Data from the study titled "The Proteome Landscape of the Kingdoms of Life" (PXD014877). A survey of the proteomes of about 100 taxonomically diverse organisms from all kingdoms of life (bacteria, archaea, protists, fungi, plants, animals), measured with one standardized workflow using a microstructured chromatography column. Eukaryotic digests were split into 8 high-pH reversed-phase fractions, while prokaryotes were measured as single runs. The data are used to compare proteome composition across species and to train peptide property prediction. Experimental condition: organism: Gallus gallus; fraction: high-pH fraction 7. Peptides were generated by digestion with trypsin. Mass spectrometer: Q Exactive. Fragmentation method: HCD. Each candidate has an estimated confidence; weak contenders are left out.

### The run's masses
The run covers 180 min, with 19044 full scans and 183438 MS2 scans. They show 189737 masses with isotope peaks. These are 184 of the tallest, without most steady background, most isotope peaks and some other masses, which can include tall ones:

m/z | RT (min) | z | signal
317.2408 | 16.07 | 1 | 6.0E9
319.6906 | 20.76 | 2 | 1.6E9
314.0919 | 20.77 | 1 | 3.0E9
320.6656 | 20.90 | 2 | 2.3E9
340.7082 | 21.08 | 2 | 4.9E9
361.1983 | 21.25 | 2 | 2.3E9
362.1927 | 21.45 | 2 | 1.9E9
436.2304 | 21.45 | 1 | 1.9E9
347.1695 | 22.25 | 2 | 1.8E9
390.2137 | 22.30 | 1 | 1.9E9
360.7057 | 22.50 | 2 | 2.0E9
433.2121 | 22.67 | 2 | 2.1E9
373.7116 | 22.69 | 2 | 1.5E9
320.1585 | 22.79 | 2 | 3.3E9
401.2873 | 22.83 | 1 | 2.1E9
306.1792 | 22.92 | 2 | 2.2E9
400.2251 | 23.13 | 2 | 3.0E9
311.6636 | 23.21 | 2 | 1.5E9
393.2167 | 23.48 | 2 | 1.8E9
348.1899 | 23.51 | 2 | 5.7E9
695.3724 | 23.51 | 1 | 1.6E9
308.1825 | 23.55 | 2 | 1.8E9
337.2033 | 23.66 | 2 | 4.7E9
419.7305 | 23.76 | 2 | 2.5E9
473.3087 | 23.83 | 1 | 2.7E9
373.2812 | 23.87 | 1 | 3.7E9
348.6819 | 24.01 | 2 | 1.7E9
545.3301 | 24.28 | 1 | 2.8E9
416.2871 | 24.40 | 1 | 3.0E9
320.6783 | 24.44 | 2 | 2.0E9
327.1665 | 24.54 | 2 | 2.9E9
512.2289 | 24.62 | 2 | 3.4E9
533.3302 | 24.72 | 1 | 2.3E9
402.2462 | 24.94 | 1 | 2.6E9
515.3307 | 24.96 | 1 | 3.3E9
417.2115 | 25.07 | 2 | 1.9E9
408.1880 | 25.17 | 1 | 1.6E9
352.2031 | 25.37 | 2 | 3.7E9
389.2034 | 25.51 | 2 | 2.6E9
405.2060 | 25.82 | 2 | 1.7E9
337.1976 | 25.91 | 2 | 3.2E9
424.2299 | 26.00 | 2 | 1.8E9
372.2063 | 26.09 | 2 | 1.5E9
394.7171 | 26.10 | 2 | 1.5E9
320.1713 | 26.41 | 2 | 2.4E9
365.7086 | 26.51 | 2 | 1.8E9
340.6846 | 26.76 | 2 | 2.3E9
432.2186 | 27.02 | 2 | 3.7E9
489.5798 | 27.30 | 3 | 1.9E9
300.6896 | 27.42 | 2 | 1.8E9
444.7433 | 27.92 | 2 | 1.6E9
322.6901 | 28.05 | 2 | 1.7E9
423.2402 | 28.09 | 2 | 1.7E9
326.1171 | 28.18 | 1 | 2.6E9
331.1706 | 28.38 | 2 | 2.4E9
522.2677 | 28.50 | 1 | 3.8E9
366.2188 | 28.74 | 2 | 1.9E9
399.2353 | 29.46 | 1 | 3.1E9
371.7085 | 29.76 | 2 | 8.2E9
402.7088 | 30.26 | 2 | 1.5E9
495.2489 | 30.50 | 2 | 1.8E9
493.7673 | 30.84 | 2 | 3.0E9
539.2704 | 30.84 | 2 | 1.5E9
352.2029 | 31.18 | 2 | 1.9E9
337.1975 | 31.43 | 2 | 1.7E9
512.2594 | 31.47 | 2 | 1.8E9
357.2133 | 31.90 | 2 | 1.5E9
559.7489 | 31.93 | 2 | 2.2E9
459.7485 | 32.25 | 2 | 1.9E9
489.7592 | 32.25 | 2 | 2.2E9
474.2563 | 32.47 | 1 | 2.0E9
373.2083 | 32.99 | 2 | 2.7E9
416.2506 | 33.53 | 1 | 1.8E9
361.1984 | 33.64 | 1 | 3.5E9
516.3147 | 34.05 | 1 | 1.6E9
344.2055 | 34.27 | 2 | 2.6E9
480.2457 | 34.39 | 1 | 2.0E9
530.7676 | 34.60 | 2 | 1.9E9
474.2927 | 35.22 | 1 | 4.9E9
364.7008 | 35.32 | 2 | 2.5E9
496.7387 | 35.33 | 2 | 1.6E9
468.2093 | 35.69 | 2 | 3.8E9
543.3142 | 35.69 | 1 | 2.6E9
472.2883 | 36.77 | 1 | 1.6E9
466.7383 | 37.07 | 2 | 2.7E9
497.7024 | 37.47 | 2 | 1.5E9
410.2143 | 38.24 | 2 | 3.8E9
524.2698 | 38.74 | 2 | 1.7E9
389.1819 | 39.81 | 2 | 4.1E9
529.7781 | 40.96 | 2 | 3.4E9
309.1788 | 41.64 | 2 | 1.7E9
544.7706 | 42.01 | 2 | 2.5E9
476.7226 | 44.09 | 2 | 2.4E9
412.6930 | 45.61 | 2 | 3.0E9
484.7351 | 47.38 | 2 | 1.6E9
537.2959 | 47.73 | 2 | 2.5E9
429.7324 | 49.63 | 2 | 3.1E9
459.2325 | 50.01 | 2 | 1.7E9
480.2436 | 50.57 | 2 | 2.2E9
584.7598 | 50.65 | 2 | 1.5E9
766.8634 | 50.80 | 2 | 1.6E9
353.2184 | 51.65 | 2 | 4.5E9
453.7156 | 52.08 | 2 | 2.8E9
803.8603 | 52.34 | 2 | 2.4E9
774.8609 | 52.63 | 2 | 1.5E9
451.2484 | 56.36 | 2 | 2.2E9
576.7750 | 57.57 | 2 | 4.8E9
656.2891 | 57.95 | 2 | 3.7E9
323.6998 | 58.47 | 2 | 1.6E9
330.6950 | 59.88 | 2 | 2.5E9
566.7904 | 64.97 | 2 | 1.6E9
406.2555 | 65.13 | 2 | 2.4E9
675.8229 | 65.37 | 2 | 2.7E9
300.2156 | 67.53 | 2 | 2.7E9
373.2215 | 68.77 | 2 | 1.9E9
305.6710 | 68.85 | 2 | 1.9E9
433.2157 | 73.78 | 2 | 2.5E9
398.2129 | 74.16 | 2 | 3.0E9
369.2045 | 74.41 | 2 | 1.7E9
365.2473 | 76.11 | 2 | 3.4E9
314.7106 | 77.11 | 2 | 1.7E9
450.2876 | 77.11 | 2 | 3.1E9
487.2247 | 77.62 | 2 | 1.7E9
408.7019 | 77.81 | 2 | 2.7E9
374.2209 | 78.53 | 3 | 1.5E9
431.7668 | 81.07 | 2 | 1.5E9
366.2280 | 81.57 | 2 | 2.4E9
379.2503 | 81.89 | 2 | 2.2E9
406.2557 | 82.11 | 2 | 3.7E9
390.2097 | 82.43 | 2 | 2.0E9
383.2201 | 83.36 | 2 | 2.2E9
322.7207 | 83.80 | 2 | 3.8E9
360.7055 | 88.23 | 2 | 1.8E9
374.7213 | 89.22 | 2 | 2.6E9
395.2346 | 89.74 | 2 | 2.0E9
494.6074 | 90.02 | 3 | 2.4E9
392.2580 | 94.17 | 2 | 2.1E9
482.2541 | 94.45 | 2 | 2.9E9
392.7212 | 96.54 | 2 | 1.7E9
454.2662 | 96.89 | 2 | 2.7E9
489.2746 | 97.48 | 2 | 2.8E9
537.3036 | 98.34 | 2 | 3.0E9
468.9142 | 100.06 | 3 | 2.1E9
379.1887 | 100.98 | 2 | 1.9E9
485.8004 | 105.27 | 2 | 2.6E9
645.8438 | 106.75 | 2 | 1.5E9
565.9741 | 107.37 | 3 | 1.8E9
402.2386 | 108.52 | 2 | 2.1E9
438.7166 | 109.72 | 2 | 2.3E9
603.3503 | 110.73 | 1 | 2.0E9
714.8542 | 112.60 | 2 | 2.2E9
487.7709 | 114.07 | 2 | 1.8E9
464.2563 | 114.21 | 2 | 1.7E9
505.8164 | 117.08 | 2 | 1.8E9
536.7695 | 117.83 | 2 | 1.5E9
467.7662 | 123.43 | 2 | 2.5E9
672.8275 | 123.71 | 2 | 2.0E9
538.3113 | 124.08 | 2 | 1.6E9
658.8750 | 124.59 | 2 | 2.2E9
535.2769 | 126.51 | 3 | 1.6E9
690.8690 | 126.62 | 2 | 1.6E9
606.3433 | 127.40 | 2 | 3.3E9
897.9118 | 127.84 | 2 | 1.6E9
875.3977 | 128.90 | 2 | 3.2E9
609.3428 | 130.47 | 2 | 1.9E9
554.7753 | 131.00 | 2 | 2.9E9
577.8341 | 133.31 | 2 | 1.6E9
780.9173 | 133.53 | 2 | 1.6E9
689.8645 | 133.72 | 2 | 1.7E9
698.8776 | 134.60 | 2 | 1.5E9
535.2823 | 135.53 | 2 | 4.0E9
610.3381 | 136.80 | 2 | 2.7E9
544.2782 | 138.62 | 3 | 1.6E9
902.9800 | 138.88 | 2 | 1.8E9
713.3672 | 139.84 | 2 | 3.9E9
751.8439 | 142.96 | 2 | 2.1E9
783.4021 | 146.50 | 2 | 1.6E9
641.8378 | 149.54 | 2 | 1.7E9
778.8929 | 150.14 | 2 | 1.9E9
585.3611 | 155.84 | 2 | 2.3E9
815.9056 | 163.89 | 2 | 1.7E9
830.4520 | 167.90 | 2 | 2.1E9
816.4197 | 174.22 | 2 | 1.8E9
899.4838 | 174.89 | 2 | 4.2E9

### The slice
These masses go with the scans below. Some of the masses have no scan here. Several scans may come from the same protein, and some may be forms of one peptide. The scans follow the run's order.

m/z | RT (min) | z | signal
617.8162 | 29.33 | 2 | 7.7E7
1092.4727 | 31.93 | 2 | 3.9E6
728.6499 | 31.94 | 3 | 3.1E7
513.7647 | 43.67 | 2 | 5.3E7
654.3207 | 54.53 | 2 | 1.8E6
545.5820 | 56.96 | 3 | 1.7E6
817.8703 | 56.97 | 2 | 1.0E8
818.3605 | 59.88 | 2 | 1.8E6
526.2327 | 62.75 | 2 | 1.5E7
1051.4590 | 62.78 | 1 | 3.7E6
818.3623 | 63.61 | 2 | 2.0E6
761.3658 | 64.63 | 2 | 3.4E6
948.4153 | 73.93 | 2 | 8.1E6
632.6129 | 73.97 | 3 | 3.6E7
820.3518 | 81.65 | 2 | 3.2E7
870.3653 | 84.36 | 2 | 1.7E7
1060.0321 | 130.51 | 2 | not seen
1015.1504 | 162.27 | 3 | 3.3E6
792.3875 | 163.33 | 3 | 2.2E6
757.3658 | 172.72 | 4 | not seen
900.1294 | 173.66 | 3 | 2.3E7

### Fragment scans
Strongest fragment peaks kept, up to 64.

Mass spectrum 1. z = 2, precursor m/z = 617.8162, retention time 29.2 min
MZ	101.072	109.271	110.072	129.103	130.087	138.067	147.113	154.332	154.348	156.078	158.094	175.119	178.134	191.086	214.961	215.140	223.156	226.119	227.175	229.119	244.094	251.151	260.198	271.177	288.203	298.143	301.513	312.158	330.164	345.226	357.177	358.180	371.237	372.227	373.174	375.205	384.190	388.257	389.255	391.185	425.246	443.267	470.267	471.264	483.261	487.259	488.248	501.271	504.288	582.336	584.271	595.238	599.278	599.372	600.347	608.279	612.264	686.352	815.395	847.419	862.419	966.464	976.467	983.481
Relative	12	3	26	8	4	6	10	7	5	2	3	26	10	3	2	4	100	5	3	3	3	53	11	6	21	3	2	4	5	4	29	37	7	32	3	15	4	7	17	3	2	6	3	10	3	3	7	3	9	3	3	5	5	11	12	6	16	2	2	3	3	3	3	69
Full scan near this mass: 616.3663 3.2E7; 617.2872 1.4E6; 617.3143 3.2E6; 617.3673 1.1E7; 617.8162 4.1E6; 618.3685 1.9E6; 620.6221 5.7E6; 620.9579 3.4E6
Sequence: HIPAENAEPQK at M+1 (prob. 0.99)
Protein: SON DNA and RNA binding protein (SON, A0A8V0YE42)
Ion assignments:
ion	m/z
imm(Q)	101.072
imm(H)	110.072
y1-H2O+	129.103
y1-NH3+	130.087
y1+	147.113
a2+	223.156
int. PQ	226.119
int. EN	244.094
b2+	251.151
int. PAE	298.143
b7-H2O++	358.180
y3+	372.227
y4-H2O+	483.261
y4+	501.271
int. PAENAE	612.264
y6+	686.352
y7+	815.395
b8+	862.419
y9-NH3+	966.464
y9+	983.481

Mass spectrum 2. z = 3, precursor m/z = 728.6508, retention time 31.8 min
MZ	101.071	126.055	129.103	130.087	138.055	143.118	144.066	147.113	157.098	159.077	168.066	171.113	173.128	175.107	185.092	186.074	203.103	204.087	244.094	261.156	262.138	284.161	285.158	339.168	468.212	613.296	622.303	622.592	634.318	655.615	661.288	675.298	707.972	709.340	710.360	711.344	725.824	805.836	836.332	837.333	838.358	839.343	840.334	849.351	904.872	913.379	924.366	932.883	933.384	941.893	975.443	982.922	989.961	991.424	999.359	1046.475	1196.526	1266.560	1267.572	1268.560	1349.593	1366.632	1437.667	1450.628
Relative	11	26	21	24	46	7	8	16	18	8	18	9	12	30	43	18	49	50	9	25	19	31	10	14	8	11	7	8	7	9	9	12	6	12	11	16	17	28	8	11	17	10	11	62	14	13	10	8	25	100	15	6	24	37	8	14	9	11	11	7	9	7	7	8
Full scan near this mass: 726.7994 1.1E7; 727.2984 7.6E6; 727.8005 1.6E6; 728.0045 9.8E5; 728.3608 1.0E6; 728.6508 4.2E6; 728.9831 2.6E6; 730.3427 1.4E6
Sequence: TTVGQSC(cam)TSSEAHESSSSVDK (prob. 0.99)
Protein: SON DNA and RNA binding protein (SON, A0A8V0YE42)
Ion assignments:
ion	m/z
imm(Q)	101.071
y1-H2O+	129.103
y1-NH3+	130.087
y1+	147.113
int. VG	157.098
a2+	175.107
b2-H2O+	185.092
b2+	203.103
y2+	262.138
b3-H2O+	284.161
int. VGQ	285.158
y6+	622.303
y19+++	661.288
y13++	675.298
y7+	709.340
y14++	725.824
y15++	805.836
y16-H2O++	840.334
y16++	849.351
y17-NH3++	904.872
y17++	913.379
y18-H2O++	932.883
y18-NH3++	933.384
y18++	941.893
y9+	975.443
y19-NH3++	982.922
y19++	991.424
y10+	1046.475
y13+	1349.593
y14+	1450.628

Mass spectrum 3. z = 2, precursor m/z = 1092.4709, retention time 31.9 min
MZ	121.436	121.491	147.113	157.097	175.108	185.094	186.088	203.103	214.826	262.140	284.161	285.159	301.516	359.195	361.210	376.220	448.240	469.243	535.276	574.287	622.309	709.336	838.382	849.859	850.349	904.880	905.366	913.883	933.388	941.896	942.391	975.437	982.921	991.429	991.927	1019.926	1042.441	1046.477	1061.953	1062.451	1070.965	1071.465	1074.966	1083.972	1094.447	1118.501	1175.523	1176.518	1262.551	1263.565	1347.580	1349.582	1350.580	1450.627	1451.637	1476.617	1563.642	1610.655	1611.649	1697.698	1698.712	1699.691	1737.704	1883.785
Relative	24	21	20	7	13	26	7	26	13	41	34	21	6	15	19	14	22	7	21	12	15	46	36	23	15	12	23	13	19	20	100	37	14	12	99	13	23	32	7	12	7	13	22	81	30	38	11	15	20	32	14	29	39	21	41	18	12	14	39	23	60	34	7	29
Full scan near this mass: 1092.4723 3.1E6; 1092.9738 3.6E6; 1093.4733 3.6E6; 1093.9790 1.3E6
The same neutral mass as scan 2, in a different charge state and at about the same time. The peaks in common include that scan's y6+, y7+, y9+, y10+, y13+, y14+, y18++ and y19++.
Sequence: TTVGQSC(cam)TSSEAHESSSSVDK (prob. 0.99)
Protein: SON DNA and RNA binding protein (SON, A0A8V0YE42)
Ion assignments:
ion	m/z
y1+	147.113
int. VG	157.097
a2+	175.108
b2-H2O+	185.094
int. GQ	186.088
b2+	203.103
y2+	262.140
b3-H2O+	284.161
int. VGQ	285.159
b4+	359.195
y3+	361.210
y4+	448.240
b5-H2O+	469.243
y5+	535.276
b6+	574.287
y6+	622.309
y7+	709.336
y8+	838.382
y17-NH3++	904.880
b9-NH3+	905.366
y18-NH3++	933.388
y18++	941.896
y9+	975.437
y19-NH3++	982.921
y19++	991.429
y10+	1046.477
parent-NH3++	1083.972
y11+	1175.523
y11+ isotope	1176.518
y12+	1262.551
y13+	1349.582
y13+ isotope	1350.580
y14+	1450.627
y15+	1610.655
y16+	1697.698

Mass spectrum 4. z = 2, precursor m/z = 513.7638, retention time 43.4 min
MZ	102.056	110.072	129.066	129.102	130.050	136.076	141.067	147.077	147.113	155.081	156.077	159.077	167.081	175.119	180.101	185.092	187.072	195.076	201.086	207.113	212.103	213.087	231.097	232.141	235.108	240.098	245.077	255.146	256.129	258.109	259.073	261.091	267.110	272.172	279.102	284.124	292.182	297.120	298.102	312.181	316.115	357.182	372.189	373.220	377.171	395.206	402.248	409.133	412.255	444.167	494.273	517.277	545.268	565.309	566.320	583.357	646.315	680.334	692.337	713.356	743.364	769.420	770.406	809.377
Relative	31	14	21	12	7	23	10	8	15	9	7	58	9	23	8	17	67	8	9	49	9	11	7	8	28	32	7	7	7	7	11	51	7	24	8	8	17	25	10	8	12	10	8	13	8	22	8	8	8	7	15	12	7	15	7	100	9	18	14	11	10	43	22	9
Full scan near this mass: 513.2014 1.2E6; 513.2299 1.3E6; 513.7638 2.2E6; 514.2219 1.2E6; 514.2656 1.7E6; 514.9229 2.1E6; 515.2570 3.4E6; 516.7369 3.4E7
Sequence: EQGEPLTPR (prob. 0.98)
Protein: Pre-mRNA-splicing factor ATP-dependent RNA helicase PRP16 (DHX38, Q5ZLE8)
Ion assignments:
ion	m/z
a1+	102.056
y1+	175.119
b2-H2O+	240.098
y2-NH3+	255.146
b2+	258.109
y2+	272.172
int. GEP	284.124
y5++	292.182
b3-H2O+	297.120
b3-NH3+	298.102
y3+	373.220
y5+	583.357
y7+	769.420

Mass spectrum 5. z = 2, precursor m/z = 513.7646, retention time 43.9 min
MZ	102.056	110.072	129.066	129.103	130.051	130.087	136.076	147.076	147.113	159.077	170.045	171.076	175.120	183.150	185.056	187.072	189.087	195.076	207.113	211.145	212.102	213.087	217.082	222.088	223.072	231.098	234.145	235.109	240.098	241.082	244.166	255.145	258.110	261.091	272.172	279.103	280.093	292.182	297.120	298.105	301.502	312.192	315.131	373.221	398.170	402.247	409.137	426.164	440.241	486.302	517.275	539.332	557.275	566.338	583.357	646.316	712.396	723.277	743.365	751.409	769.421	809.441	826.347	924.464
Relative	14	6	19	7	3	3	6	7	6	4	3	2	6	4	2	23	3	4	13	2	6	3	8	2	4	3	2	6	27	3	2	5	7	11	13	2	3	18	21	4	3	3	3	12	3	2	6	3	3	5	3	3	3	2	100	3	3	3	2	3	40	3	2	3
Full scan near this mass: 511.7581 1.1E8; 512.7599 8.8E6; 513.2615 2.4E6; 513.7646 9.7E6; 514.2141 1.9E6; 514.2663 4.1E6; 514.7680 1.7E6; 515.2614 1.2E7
The same precursor as scan 4. Recurring here: that scan's b2+, y1+, y2+, y3+, y5+, y5++ and y7+.
Sequence: EQGEPLTPR (prob. 0.99)
Protein: Pre-mRNA-splicing factor ATP-dependent RNA helicase PRP16 (DHX38, Q5ZLE8)
Ion assignments:
ion	m/z
a1+	102.056
int. GE-CO	159.077
y1+	175.120
int. PL-CO	183.150
int. GE	187.072
int. PL	211.145
b2-H2O+	240.098
b2-NH3+	241.082
y2-NH3+	255.145
b2+	258.110
y2+	272.172
y5++	292.182
b3-H2O+	297.120
b3-NH3+	298.105
int. PLT	312.192
b3+	315.131
y3+	373.221
b4-H2O+	426.164
y8-H2O++	440.241
y4+	486.302
y5+	583.357
y6+	712.396
y7-H2O+	751.409
y7+	769.421

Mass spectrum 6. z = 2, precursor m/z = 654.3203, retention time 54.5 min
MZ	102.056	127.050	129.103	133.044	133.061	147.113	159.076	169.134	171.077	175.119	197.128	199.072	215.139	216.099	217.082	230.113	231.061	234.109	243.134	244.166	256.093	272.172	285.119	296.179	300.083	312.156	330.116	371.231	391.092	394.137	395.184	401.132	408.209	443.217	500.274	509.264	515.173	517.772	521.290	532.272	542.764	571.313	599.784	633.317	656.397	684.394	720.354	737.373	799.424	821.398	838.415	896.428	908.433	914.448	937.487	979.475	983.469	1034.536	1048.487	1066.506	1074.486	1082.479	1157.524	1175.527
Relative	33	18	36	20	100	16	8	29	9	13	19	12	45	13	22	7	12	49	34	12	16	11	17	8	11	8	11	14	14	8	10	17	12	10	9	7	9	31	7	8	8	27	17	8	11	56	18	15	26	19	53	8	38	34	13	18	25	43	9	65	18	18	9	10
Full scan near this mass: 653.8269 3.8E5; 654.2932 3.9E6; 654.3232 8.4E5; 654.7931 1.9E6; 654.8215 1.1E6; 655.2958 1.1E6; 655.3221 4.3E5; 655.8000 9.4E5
Sequence: GSEPVTSEISSSK (prob. 0.99)
Protein: SON DNA and RNA binding protein (SON, A0A8V0YE42)
Ion assignments:
ion	m/z
imm(E)	102.056
b2-H2O+	127.050
y1-H2O+	129.103
y1+	147.113
b3-H2O+	256.093
y4+	408.209
y10-NH3++	509.264
y10++	517.772
y5+	521.290
y6-NH3+	633.317
y7+	737.373
y8-NH3+	821.398
y8+	838.415
y9+	937.487
y10+	1034.536
b11+	1074.486

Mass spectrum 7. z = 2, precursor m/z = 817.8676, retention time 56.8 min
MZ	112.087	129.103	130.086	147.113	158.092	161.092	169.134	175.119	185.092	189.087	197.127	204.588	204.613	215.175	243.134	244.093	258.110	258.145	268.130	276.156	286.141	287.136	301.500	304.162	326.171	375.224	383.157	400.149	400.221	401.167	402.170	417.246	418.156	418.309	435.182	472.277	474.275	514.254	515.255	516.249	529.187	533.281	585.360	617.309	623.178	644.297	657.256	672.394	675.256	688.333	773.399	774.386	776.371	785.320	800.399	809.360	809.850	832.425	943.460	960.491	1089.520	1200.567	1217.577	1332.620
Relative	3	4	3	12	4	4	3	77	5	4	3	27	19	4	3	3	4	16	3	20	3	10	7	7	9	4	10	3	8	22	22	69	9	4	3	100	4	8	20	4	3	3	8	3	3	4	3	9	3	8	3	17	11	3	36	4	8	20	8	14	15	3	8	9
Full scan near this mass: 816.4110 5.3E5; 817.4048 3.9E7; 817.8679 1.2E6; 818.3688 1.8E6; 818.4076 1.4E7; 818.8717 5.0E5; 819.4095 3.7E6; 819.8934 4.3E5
Sequence: TSNDQEQC(cam)SLPVEK (prob. 0.99)
Protein: SON DNA and RNA binding protein (SON, A0A8V0YE42)
Ion assignments:
ion	m/z
y1-H2O+	129.103
y1-NH3+	130.086
y1+	147.113
a2+	161.092
b2+	189.087
y2-H2O+	258.145
y2+	276.156
int. PVE	326.171
y3+	375.224
b4-H2O+	400.149
b4+	418.156
y4+	472.277
b5-NH3+	529.187
y5+	585.360
b6-H2O+	657.256
y6+	672.394
b6+	675.256
parent-NH3++	809.360
y7+	832.425
y8-NH3+	943.460
y8+	960.491
y9+	1089.520
y10-NH3+	1200.567
y10+	1217.577
y11+	1332.620

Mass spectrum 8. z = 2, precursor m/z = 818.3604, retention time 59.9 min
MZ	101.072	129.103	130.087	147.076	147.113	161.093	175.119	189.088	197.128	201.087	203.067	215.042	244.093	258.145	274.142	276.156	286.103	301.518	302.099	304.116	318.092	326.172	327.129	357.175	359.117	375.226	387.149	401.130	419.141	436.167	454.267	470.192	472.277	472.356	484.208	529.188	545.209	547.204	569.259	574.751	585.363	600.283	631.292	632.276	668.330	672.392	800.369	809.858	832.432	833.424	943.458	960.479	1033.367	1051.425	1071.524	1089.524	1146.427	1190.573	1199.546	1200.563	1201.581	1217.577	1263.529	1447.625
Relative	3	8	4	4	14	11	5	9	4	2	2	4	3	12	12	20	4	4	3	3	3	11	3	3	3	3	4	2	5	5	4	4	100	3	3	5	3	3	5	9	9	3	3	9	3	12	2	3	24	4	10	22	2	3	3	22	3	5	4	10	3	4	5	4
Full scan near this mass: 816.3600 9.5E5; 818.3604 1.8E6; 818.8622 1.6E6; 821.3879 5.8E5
Relative to scan 7, this peptide measures about 0.99 Da heavier. Recurring here: scan 7's y3+, y4+, y5+, y6+, y7+, y8+, y9+ and y10+. Shifted by that mass: that scan's b4+ to 419.141.
Sequence: TSN(deam)DQEQC(cam)SLPVEK (prob. 0.99)
Protein: SON DNA and RNA binding protein (SON, A0A8V0YE42)
Ion assignments:
ion	m/z
imm(Q)	101.072
y1-H2O+	129.103
y1-NH3+	130.087
y1+	147.113
a2+	161.093
b2+	189.088
int. PV	197.128
int. SN(deam)	203.067
int. DQ	244.093
y2-H2O+	258.145
y2+	276.156
b3-H2O+	286.103
b3+	304.116
int. SN(deam)D	318.092
int. PVE	326.172
int. N(deam)DQ	359.117
y3+	375.226
b4-H2O+	401.130
b4+	419.141
y4-H2O+	454.267
y4+	472.277
b5-H2O+	529.188
b5+	547.204
y5+	585.363
y10-H2O++	600.283
y6+	672.392
parent-NH3++	809.858
y7+	832.432
y8-NH3+	943.458
y8+	960.479
b9-H2O+	1033.367
y9-H2O+	1071.524
y9+	1089.524
b10-H2O+	1146.427
y10-NH3+	1200.563
y10+	1217.577
y12+	1447.625

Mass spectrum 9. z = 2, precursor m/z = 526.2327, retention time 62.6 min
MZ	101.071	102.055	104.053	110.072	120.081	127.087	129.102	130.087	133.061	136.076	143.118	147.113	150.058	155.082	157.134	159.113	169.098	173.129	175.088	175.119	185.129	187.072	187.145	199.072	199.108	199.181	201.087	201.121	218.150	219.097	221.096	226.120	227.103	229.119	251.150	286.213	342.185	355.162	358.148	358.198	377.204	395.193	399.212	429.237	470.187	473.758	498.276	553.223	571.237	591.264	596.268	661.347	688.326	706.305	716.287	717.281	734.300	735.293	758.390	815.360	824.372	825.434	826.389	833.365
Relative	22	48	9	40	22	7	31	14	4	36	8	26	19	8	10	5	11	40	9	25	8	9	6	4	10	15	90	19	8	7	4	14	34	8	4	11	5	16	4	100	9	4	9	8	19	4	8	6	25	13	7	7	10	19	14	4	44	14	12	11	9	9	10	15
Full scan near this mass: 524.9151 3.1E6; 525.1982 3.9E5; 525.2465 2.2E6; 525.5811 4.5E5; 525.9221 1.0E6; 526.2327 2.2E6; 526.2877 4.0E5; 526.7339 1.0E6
Sequence: TPQEDYVEA (prob. 0.99)
Protein: Pre-mRNA-splicing factor ATP-dependent RNA helicase PRP16 (DHX38, Q5ZLE8)
Ion assignments:
ion	m/z
imm(Q)	101.071
imm(E)	102.055
imm(Y)	136.076
b2+	199.108
y2-H2O+	201.087
y2+	219.097
int. PQE	355.162
int. PQED	470.187
b5-H2O+	553.223
b5+	571.237
a6+	706.305
b6-H2O+	716.287
b6-NH3+	717.281
b6+	734.300
b7-H2O+	815.360
b7+	833.365

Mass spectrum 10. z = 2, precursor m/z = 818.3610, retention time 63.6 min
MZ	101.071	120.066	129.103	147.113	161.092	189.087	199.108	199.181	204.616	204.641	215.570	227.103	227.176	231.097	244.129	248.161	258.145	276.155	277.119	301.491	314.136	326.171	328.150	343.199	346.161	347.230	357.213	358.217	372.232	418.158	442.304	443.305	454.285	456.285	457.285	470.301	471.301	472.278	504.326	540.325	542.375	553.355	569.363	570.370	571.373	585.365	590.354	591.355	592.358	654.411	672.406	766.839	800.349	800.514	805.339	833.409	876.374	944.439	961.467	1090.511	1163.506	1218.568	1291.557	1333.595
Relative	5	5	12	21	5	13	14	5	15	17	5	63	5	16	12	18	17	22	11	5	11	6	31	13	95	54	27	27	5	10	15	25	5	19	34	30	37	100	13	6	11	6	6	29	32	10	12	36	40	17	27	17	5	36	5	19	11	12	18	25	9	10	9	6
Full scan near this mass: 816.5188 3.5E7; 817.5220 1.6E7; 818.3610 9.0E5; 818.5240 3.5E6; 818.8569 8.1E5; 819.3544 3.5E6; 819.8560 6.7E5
Sequence: TSNDQEQ(deam)C(cam)SLPVEK (prob. 0.50)
Protein: SON DNA and RNA binding protein (SON, A0A8V0YE42), if the peptide is right
Ion assignments:
ion	m/z
imm(Q)	101.071
y1-H2O+	129.103
y1+	147.113
a2+	161.092
b2+	189.087
y2-H2O+	258.145
y2+	276.155
int. PVE	326.171
y3-H2O+	357.213
b4+	418.158
y4+	472.278
y5+	585.365
y8-NH3+	944.439
y8+	961.467
y9+	1090.511
y10+	1218.568
y11+	1333.595

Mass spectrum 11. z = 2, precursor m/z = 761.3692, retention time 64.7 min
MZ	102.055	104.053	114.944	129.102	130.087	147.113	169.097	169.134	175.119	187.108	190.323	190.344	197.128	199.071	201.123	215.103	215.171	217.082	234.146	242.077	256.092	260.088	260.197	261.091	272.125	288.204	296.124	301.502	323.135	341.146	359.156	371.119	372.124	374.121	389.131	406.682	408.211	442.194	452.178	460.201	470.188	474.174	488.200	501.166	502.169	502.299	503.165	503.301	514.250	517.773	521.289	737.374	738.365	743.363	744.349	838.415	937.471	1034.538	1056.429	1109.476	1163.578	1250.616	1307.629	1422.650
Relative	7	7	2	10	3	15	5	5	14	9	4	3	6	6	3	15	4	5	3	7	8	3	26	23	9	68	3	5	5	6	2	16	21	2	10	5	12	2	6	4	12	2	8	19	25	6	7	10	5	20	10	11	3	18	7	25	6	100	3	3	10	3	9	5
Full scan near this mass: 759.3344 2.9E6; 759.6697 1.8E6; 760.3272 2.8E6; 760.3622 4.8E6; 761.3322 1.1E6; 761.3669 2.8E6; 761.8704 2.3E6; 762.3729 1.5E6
Relative to scan 6, this peptide measures about 214.10 Da heavier. Recurring here: scan 6's y1+, y4+, y5+, y7+, y8+, y9+, y10+ and y10++.
Sequence: VDGSEPVTSEISSSK (prob. 0.99)
Protein: SON DNA and RNA binding protein (SON, A0A8V0YE42)
Ion assignments:
ion	m/z
imm(E)	102.055
y1-H2O+	129.102
y1-NH3+	130.087
y1+	147.113
int. PV-CO	169.134
a2+	187.108
int. PV	197.128
int. SE-H2O	199.071
int. VT	201.123
b2+	215.103
int. SE	217.082
y2+	234.146
int. DGS-H2O	242.077
int. DGS	260.088
b3+	272.125
b4-H2O+	341.146
b4+	359.156
int. DGSE	389.131
y4+	408.211
a5+	460.201
b5-H2O+	470.188
b5+	488.200
int. PVTSE	514.250
y10++	517.773
y5+	521.289
y7+	737.374
y8+	838.415
y9+	937.471
y10+	1034.538
y11+	1163.578
y12+	1250.616
y13+	1307.629
y14+	1422.650

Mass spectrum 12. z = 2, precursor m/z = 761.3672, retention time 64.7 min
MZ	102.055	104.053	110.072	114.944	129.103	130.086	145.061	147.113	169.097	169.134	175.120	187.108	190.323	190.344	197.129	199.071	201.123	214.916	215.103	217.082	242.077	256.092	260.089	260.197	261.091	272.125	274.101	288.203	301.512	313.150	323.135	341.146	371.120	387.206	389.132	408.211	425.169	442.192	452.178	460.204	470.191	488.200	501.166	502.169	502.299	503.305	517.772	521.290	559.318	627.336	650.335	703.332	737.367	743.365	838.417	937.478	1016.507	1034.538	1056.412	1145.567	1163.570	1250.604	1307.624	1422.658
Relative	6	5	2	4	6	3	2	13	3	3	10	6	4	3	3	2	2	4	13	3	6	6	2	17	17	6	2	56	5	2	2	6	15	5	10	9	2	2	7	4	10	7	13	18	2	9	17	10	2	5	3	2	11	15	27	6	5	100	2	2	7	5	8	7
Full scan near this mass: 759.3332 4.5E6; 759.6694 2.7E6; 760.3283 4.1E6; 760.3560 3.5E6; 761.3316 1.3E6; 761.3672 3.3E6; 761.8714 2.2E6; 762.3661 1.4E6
Same precursor as scan 11 and at about the same time. Recurring here: that scan's y8+, y9+, y10+, y10++, y11+, y12+, y13+ and y14+.
Sequence: VDGSEPVTSEISSSK (prob. 0.99)
Protein: SON DNA and RNA binding protein (SON, A0A8V0YE42)
Ion assignments:
ion	m/z
imm(E)	102.055
y1-H2O+	129.103
y1-NH3+	130.086
int. GS	145.061
y1+	147.113
int. PV-CO	169.134
a2+	187.108
int. PV	197.129
int. SE-H2O	199.071
int. VT	201.123
b2+	215.103
int. SE	217.082
int. DGS-H2O	242.077
int. GSE-H2O	256.092
int. DGS	260.089
b3+	272.125
int. GSE	274.101
b4-H2O+	341.146
int. DGSE	389.132
y4+	408.211
a5+	460.204
b5-H2O+	470.191
b5+	488.200
y10++	517.772
y5+	521.290
int. PVTSEI	627.336
y6+	650.335
y7+	737.367
y8+	838.417
y9+	937.478
y10+	1034.538
y11-H2O+	1145.567
y11+	1163.570
y12+	1250.604
y13+	1307.624
y14+	1422.658

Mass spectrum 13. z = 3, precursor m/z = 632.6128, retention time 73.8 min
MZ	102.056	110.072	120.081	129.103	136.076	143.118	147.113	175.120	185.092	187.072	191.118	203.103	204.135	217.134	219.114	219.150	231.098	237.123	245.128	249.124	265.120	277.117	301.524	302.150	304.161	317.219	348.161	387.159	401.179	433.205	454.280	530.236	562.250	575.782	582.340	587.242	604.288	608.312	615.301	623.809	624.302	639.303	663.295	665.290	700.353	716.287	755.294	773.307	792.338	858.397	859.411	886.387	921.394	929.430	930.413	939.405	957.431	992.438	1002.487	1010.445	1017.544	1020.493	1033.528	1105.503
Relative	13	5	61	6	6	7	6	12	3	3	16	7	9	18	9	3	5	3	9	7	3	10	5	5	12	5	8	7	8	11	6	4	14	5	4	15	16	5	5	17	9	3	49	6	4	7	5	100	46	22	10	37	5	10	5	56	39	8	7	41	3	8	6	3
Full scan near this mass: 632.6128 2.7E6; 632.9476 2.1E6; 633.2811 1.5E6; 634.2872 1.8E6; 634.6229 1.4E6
Sequence: REDGEEGIAFETEEER (prob. 0.99)
Protein: Pre-mRNA-splicing factor ATP-dependent RNA helicase PRP16 (DHX38, Q5ZLE8)
Ion assignments:
ion	m/z
imm(E)	102.056
imm(F)	120.081
y1+	175.120
int. GE	187.072
int. AF-CO	191.118
int. ET-CO	203.103
int. AF	219.114
int. ET	231.098
int. FE-CO	249.124
int. FE	277.117
y2+	304.161
b7++	387.159
b3+	401.179
y3+	433.205
y4+	562.250
b5+	587.242
y5+	663.295
b6+	716.287
b7-H2O+	755.294
b7+	773.307
y6+	792.338
a8+	858.397
b8+	886.387
y7-H2O+	921.394
a9+	929.430
y7+	939.405
b9+	957.431
y8-H2O+	992.438
y8+	1010.445

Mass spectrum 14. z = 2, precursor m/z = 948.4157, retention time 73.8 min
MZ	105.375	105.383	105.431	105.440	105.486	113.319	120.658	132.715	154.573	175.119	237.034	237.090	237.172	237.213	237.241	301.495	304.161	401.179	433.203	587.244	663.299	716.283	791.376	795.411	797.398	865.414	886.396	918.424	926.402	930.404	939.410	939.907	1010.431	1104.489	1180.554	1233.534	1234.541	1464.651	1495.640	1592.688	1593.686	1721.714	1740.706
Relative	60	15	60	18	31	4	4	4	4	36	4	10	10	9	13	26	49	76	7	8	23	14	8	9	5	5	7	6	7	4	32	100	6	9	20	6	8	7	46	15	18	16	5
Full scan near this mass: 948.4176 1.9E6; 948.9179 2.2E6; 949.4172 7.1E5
The same neutral mass as scan 13, at another charge and at about the same time. The peaks in common include that scan's b6+, b8+, y1+, y2+, y3+, y5+, y7+ and y8+.
Sequence: REDGEEGIAFETEEER (prob. 0.99)
Protein: Pre-mRNA-splicing factor ATP-dependent RNA helicase PRP16 (DHX38, Q5ZLE8)
Ion assignments:
ion	m/z
y1+	175.119
y2+	304.161
b3+	401.179
y3+	433.203
b5+	587.244
y5+	663.299
b6+	716.283
b8+	886.396
y7+	939.410
parent-NH3++	939.907
y8+	1010.431
b10+	1104.489
y10+	1180.554
b11+	1233.534
b11+ isotope	1234.541
y13+	1495.640
b14+	1592.688
y14-NH3+	1593.686
b15+	1721.714

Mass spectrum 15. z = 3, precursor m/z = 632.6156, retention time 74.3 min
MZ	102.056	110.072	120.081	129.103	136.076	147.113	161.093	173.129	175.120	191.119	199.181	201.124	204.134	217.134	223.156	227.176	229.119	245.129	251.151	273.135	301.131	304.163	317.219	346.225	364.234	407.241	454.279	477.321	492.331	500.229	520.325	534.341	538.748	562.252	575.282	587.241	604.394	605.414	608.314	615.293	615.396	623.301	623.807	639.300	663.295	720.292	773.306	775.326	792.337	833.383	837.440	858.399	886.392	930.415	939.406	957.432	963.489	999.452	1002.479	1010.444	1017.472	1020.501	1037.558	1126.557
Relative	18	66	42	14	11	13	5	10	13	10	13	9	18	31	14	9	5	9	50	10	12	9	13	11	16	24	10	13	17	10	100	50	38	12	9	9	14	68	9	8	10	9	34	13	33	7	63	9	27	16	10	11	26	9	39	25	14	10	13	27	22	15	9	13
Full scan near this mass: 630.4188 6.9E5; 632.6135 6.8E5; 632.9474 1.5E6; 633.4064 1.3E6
Same neutral mass as scan 14, in a different charge state and at about the same time. Recurring here: that scan's b5+, b8+, y1+, y2+, y5+, y7+ and y8+.
Sequence: REDGEEGIAFETEEER (prob. 0.99)
Protein: Pre-mRNA-splicing factor ATP-dependent RNA helicase PRP16 (DHX38, Q5ZLE8)
Ion assignments:
ion	m/z
imm(E)	102.056
imm(F)	120.081
y1+	175.120
y2+	304.163
y4+	562.252
b5+	587.241
y5+	663.295
b7+	773.306
y6+	792.337
a8+	858.399
b8+	886.392
y7+	939.406
b9+	957.432
y8+	1010.444

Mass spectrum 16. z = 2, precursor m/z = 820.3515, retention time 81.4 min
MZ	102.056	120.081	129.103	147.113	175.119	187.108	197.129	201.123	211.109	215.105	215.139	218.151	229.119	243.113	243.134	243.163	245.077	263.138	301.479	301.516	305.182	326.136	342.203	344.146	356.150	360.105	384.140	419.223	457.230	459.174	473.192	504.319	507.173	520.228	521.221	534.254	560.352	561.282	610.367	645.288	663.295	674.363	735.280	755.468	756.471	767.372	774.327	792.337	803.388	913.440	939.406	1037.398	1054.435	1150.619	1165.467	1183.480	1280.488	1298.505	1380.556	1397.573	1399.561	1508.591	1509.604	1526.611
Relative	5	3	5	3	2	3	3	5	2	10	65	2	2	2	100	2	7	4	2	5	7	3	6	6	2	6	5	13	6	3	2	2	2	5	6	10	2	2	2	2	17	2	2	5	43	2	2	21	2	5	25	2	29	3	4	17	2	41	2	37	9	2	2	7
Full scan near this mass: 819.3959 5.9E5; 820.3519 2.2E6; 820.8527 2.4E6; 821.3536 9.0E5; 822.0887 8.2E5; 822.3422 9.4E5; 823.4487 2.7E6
Sequence: IEVDEDFEEDNSAK (prob. 0.99)
Protein: Pre-mRNA-splicing factor ATP-dependent RNA helicase PRP16 (DHX38, Q5ZLE8)
Ion assignments:
ion	m/z
imm(E)	102.056
imm(F)	120.081
y1-H2O+	129.103
y1+	147.113
int. VD-CO	187.108
y2-NH3+	201.123
int. EV-H2O	211.109
int. VD	215.105
a2+	215.139
y2+	218.151
int. EV	229.119
b2+	243.134
int. DE	245.077
y3+	305.182
int. EVD-H2O	326.136
b3+	342.203
int. EVD	344.146
int. DED	360.105
y4+	419.223
b4+	457.230
int. VDED	459.174
int. EVDE	473.192
int. DEDF	507.173
y5+	534.254
y6-H2O+	645.288
y6+	663.295
y7-H2O+	774.327
y7+	792.337
y8+	939.406
y9-NH3+	1037.398
y9+	1054.435
y10-H2O+	1165.467
y10+	1183.480
y11-H2O+	1280.488
y11+	1298.505
y12-NH3+	1380.556
y12+	1397.573
y13+	1526.611

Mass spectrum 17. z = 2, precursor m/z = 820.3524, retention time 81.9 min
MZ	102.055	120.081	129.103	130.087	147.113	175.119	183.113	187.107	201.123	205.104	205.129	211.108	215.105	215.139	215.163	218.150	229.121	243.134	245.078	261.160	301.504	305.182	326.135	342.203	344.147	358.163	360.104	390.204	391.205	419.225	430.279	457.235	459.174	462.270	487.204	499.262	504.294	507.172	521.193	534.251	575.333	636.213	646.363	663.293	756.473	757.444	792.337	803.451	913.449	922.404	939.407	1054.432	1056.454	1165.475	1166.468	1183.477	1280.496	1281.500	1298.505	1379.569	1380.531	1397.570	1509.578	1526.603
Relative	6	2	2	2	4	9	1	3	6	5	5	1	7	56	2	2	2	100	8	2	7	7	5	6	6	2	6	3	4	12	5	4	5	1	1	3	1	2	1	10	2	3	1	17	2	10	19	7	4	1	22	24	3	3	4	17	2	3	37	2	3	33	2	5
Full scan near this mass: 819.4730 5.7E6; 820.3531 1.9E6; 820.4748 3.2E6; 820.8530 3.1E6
Same precursor as scan 16. Recurring here: scan 16's y6+, y7+, y8+, y9+, y10+, y11+, y12+ and y13+.
Sequence: IEVDEDFEEDNSAK (prob. 0.99)
Protein: Pre-mRNA-splicing factor ATP-dependent RNA helicase PRP16 (DHX38, Q5ZLE8)
Ion assignments:
ion	m/z
imm(E)	102.055
imm(F)	120.081
y1-H2O+	129.103
y1-NH3+	130.087
y1+	147.113
y2-NH3+	201.123
int. EV-H2O	211.108
a2+	215.139
y2+	218.150
int. EV	229.121
b2+	243.134
int. DE	245.078
y3+	305.182
int. EVD-H2O	326.135
b3+	342.203
int. EVD	344.147
int. DED	360.104
y4+	419.225
int. VDED	459.174
int. DEDF	507.172
y5+	534.251
y6+	663.293
y7+	792.337
y8+	939.407
y9+	1054.432
y10-H2O+	1165.475
y10+	1183.477
y11-H2O+	1280.496
y11-H2O+ isotope	1281.500
y11+	1298.505
y12-H2O+	1379.569
y12-NH3+	1380.531
y12+	1397.570
y13-NH3+	1509.578
y13+	1526.603

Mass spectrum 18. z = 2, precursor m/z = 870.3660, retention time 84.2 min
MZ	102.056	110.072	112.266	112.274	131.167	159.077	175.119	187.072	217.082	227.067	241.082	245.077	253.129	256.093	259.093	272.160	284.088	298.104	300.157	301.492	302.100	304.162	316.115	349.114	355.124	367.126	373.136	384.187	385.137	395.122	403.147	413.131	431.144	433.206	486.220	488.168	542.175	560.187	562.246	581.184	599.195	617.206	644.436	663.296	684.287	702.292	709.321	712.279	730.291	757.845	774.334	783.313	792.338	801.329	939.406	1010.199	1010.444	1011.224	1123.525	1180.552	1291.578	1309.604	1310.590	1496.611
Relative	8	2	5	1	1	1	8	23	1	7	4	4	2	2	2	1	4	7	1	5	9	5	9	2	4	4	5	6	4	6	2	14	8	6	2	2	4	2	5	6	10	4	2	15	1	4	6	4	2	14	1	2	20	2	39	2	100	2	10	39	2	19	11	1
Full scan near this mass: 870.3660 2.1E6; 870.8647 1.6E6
Compared with scan 13, this peptide measures about 156.10 Da lighter. The peaks in common include that scan's y1+, y2+, y3+, y4+, y5+, y6+, y7+ and y8+. Shifted by that mass: scan 13's b3+ to 245.077 (b2+ here), b5+ to 431.144 (b4+ here), b6+ to 560.187 (b5+ here), b7+ to 617.206 (b6+ here), b8+ to 730.291 (b7+ here).
Sequence: EDGEEGIAFETEEER (prob. 0.99)
Protein: Pre-mRNA-splicing factor ATP-dependent RNA helicase PRP16 (DHX38, Q5ZLE8)
Ion assignments:
ion	m/z
a1+	102.056
int. GE-CO	159.077
y1+	175.119
int. GE	187.072
a2+	217.082
b2-H2O+	227.067
int. EE-H2O	241.082
b2+	245.077
int. EE	259.093
b3-H2O+	284.088
int. GEE-H2O	298.104
int. EGI	300.157
b3+	302.100
y2+	304.162
int. GEE	316.115
int. GEEG	373.136
a4+	403.147
b4-H2O+	413.131
b4+	431.144
y3+	433.206
b5-H2O+	542.175
b5+	560.187
y4+	562.246
b6-H2O+	599.195
b6+	617.206
y5+	663.296
a7+	702.292
b7-H2O+	712.279
b7+	730.291
y6-H2O+	774.334
b8-H2O+	783.313
y6+	792.338
b8+	801.329
y7+	939.406
y8+	1010.444
y9+	1123.525
y10+	1180.552
y11-H2O+	1291.578
y11+	1309.604

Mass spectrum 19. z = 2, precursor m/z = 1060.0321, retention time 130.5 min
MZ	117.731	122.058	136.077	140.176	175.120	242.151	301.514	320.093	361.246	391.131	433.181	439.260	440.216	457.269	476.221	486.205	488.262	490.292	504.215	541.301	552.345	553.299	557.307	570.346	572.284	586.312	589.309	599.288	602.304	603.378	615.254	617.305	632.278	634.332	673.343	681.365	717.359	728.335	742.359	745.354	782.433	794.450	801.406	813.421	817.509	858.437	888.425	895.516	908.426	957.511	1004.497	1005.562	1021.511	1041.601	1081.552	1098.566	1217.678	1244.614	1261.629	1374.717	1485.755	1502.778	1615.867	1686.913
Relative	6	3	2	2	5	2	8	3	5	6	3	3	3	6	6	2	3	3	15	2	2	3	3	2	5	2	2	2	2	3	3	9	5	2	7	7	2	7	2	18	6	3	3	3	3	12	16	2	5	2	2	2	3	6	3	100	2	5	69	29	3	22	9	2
Sequence: IGM(ox)DALQIYPISQANANQR (prob. 0.99)
Protein: Pre-mRNA-splicing factor ATP-dependent RNA helicase PRP16 (DHX38, Q5ZLE8)
Ion assignments:
ion	m/z
imm(Y)	136.077
y1+	175.120
int. LQ	242.151
int. GM(ox)D	320.093
int. GM(ox)DA	391.131
b4+	433.181
b5-CH4SO+	440.216
a5+	476.221
b5-H2O+	486.205
y4+	488.262
b5+	504.215
b6-CH4SO+	553.299
a6+	589.309
b6-H2O+	599.288
y5+	602.304
b6+	617.305
y6+	673.343
b7-CH4SO+	681.365
a7+	717.359
b7-NH3+	728.335
b7+	745.354
b8-CH4SO+	794.450
y7+	801.406
b8+	858.437
y8+	888.425
b9-CH4SO+	957.511
b9-NH3+	1004.497
b9+	1021.511
y10-NH3+	1081.552
y10+	1098.566
y11-NH3+	1244.614
y11+	1261.629
y12+	1374.717
y13-NH3+	1485.755
y13+	1502.778
y14+	1615.867
y15+	1686.913

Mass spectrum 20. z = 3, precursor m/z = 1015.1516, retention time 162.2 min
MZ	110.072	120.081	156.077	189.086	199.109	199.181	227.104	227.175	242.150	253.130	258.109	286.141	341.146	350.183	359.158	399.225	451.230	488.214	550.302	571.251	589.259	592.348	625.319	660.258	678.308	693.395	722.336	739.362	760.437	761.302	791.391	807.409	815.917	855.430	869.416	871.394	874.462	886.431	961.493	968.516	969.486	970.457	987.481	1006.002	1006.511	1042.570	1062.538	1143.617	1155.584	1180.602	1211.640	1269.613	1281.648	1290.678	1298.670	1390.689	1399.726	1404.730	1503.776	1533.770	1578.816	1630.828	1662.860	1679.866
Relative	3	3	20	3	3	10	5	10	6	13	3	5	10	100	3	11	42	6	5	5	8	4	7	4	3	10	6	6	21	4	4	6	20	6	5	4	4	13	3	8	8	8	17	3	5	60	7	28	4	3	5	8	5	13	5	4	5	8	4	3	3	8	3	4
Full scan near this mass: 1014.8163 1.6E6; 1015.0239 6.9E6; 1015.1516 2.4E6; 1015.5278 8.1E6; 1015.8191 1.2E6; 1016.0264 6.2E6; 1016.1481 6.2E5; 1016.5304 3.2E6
Sequence: STSTSSGNM(ox)EIQGFSLTSGSVLSDVHELR at M+1 (prob. 0.60)
Protein: SON DNA and RNA binding protein (SON, A0A8V0YE42), if the peptide is right
Ion assignments:
ion	m/z
imm(H)	110.072
imm(F)	120.081
b2+	189.086
b3-H2O+	258.109
b4-H2O+	359.158
y7+	855.430
y8+	968.516
y11+	1211.640
y12-NH3+	1281.648
y12+	1298.670
y13+	1399.726

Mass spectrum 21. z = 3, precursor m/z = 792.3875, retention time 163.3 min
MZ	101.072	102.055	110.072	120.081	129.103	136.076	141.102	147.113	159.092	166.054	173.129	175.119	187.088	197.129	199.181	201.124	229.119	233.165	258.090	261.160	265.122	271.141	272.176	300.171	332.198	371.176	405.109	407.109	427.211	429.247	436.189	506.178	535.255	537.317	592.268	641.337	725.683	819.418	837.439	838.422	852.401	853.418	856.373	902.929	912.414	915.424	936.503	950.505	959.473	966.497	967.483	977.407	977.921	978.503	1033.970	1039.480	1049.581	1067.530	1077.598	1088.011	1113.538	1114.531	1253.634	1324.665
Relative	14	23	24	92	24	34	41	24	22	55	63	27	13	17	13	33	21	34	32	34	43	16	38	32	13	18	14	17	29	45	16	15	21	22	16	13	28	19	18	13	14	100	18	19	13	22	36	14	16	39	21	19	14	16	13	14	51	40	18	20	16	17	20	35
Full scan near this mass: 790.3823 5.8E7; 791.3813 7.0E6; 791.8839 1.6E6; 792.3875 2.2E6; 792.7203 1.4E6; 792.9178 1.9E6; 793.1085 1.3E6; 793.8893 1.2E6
Sequence: TVPC(cam)LTSEGGLFM(ox)LPDSHELR (prob. 0.99)
Protein: SON DNA and RNA binding protein (SON, A0A8V0YE42)
Ion assignments:
ion	m/z
imm(E)	102.055
imm(H)	110.072
imm(F)	120.081
a2+	173.129
y1+	175.119
b2+	201.124
int. PC(cam)L	371.176
y7++	427.211
y5+	641.337
y19+++	725.683
y15++	852.401
y7+	853.418
y16++	902.929
y17++	959.473
y8+	966.497
y18++	1039.480
y19++	1088.011
y9+	1113.538

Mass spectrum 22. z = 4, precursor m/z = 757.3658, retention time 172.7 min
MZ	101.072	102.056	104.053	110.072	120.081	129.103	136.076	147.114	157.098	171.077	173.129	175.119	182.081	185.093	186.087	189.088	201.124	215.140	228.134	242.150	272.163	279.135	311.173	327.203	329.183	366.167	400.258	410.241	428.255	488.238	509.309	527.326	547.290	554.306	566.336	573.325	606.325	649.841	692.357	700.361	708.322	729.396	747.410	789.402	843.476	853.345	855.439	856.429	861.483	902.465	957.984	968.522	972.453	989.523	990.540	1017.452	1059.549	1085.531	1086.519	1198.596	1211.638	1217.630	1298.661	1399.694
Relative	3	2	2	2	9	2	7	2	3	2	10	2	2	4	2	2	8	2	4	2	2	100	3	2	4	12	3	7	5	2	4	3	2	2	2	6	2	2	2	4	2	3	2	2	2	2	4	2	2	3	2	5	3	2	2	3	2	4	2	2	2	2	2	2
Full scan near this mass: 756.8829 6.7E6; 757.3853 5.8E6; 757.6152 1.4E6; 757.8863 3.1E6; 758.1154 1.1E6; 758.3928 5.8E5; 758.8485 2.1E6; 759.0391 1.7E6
Sequence: STSTSSGNMEIQGFSLTSGSVLSDVHELR (prob. 0.90)
Protein: SON DNA and RNA binding protein (SON, A0A8V0YE42)
Ion assignments:
ion	m/z
imm(Q)	101.072
imm(E)	102.056
imm(M)	104.053
imm(H)	110.072
imm(F)	120.081
b2-H2O+	171.077
y1+	175.119
b2+	189.088
y4+	554.306
y11++	606.325
y12++	649.841
y13++	700.361
b9+	853.345
y7+	855.439
y17++	902.465
y18-NH3++	957.984
y8+	968.522
y11+	1211.638
y12+	1298.661
y13+	1399.694

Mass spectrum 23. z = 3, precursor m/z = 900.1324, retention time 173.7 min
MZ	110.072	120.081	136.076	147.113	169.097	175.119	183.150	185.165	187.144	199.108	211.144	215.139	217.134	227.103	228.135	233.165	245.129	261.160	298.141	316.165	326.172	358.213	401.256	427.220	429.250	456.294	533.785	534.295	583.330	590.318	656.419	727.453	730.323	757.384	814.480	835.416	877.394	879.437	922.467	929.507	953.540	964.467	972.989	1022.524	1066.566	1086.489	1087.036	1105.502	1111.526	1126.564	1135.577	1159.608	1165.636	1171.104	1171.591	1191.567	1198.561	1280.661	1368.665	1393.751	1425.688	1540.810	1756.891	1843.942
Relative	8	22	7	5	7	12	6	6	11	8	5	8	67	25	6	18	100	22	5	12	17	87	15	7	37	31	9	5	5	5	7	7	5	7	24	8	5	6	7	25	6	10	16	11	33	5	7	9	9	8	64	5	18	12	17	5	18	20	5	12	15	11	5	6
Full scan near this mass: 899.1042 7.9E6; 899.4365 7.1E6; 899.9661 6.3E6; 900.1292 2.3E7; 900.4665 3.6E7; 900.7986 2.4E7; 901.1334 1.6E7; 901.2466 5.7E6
Sequence: PFLAPEVTSSEFLDVHDSASLPIAR (prob. 0.99)
Protein: SON DNA and RNA binding protein (SON, A0A8V0YE42)
Ion assignments:
ion	m/z
imm(H)	110.072
imm(F)	120.081
int. AP	169.097
y1+	175.119
int. LP-CO	183.150
int. PE-CO	199.108
int. LP	211.144
a2+	217.134
int. PE	227.103
int. FL-CO	233.165
b2+	245.129
int. FL	261.160
int. APE	298.141
int. PEV	326.172
b3+	358.213
a4+	401.256
int. PEVT	427.220
b4+	429.250
y4+	456.294
y10++	533.785
y7+	727.453
y8+	814.480
y17++	922.467
y9+	929.507
y18-NH3++	964.467
y18++	972.989
y19++	1022.524
y10+	1066.566
y20++	1087.036
y21-H2O++	1126.564
y21++	1135.577
y11+	1165.636
y12+	1280.661
y13+	1393.751
y14+	1540.810
y16+	1756.891

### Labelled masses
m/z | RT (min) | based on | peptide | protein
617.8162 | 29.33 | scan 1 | HIPAENAEPQK at M+1 | SON
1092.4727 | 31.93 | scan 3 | TTVGQSC(cam)TSSEAHESSSSVDK | SON
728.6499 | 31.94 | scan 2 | TTVGQSC(cam)TSSEAHESSSSVDK | SON
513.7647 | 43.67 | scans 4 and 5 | EQGEPLTPR | DHX38
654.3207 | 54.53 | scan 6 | GSEPVTSEISSSK | SON
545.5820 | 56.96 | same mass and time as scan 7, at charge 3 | TSNDQEQC(cam)SLPVEK | SON
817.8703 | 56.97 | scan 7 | TSNDQEQC(cam)SLPVEK | SON
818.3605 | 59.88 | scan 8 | TSN(deam)DQEQC(cam)SLPVEK | SON
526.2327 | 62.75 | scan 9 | TPQEDYVEA | DHX38
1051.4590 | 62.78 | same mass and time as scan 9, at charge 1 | TPQEDYVEA | DHX38
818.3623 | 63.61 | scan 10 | TSNDQEQ(deam)C(cam)SLPVEK (only a guess) | SON, if the peptide is right
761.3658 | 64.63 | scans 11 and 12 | VDGSEPVTSEISSSK | SON
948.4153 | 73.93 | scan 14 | REDGEEGIAFETEEER | DHX38
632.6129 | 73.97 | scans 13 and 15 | REDGEEGIAFETEEER | DHX38
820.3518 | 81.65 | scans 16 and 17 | IEVDEDFEEDNSAK | DHX38
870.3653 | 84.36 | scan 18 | EDGEEGIAFETEEER | DHX38
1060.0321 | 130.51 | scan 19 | IGM(ox)DALQIYPISQANANQR | DHX38
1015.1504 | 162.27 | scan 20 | STSTSSGNM(ox)EIQGFSLTSGSVLSDVHELR at M+1 (uncertain) | SON, if the peptide is right
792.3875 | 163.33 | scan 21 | TVPC(cam)LTSEGGLFM(ox)LPDSHELR | SON
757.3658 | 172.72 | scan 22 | STSTSSGNMEIQGFSLTSGSVLSDVHELR | SON
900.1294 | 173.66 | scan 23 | PFLAPEVTSSEFLDVHDSASLPIAR | SON

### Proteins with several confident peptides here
- Scans 1, 2, 3, 6, 7, 8, 11, 12, 21, 22 and 23: 8 peptides of SON DNA and RNA binding protein (SON, A0A8V0YE42). These scans cover residues 448-462, 521-534, 637-676, 707-731, 816-836 and 916-936 of its 2489 residues. Scans 10 and 20 may belong here too.
- Scans 4, 5, 9, 13, 14, 15, 16, 17, 18 and 19: 6 peptides of Pre-mRNA-splicing factor ATP-dependent RNA helicase PRP16 (DHX38, Q5ZLE8). These scans cover residues 300-315, 394-407, 721-729, 838-856 and 1214-1222 of its 1230 residues.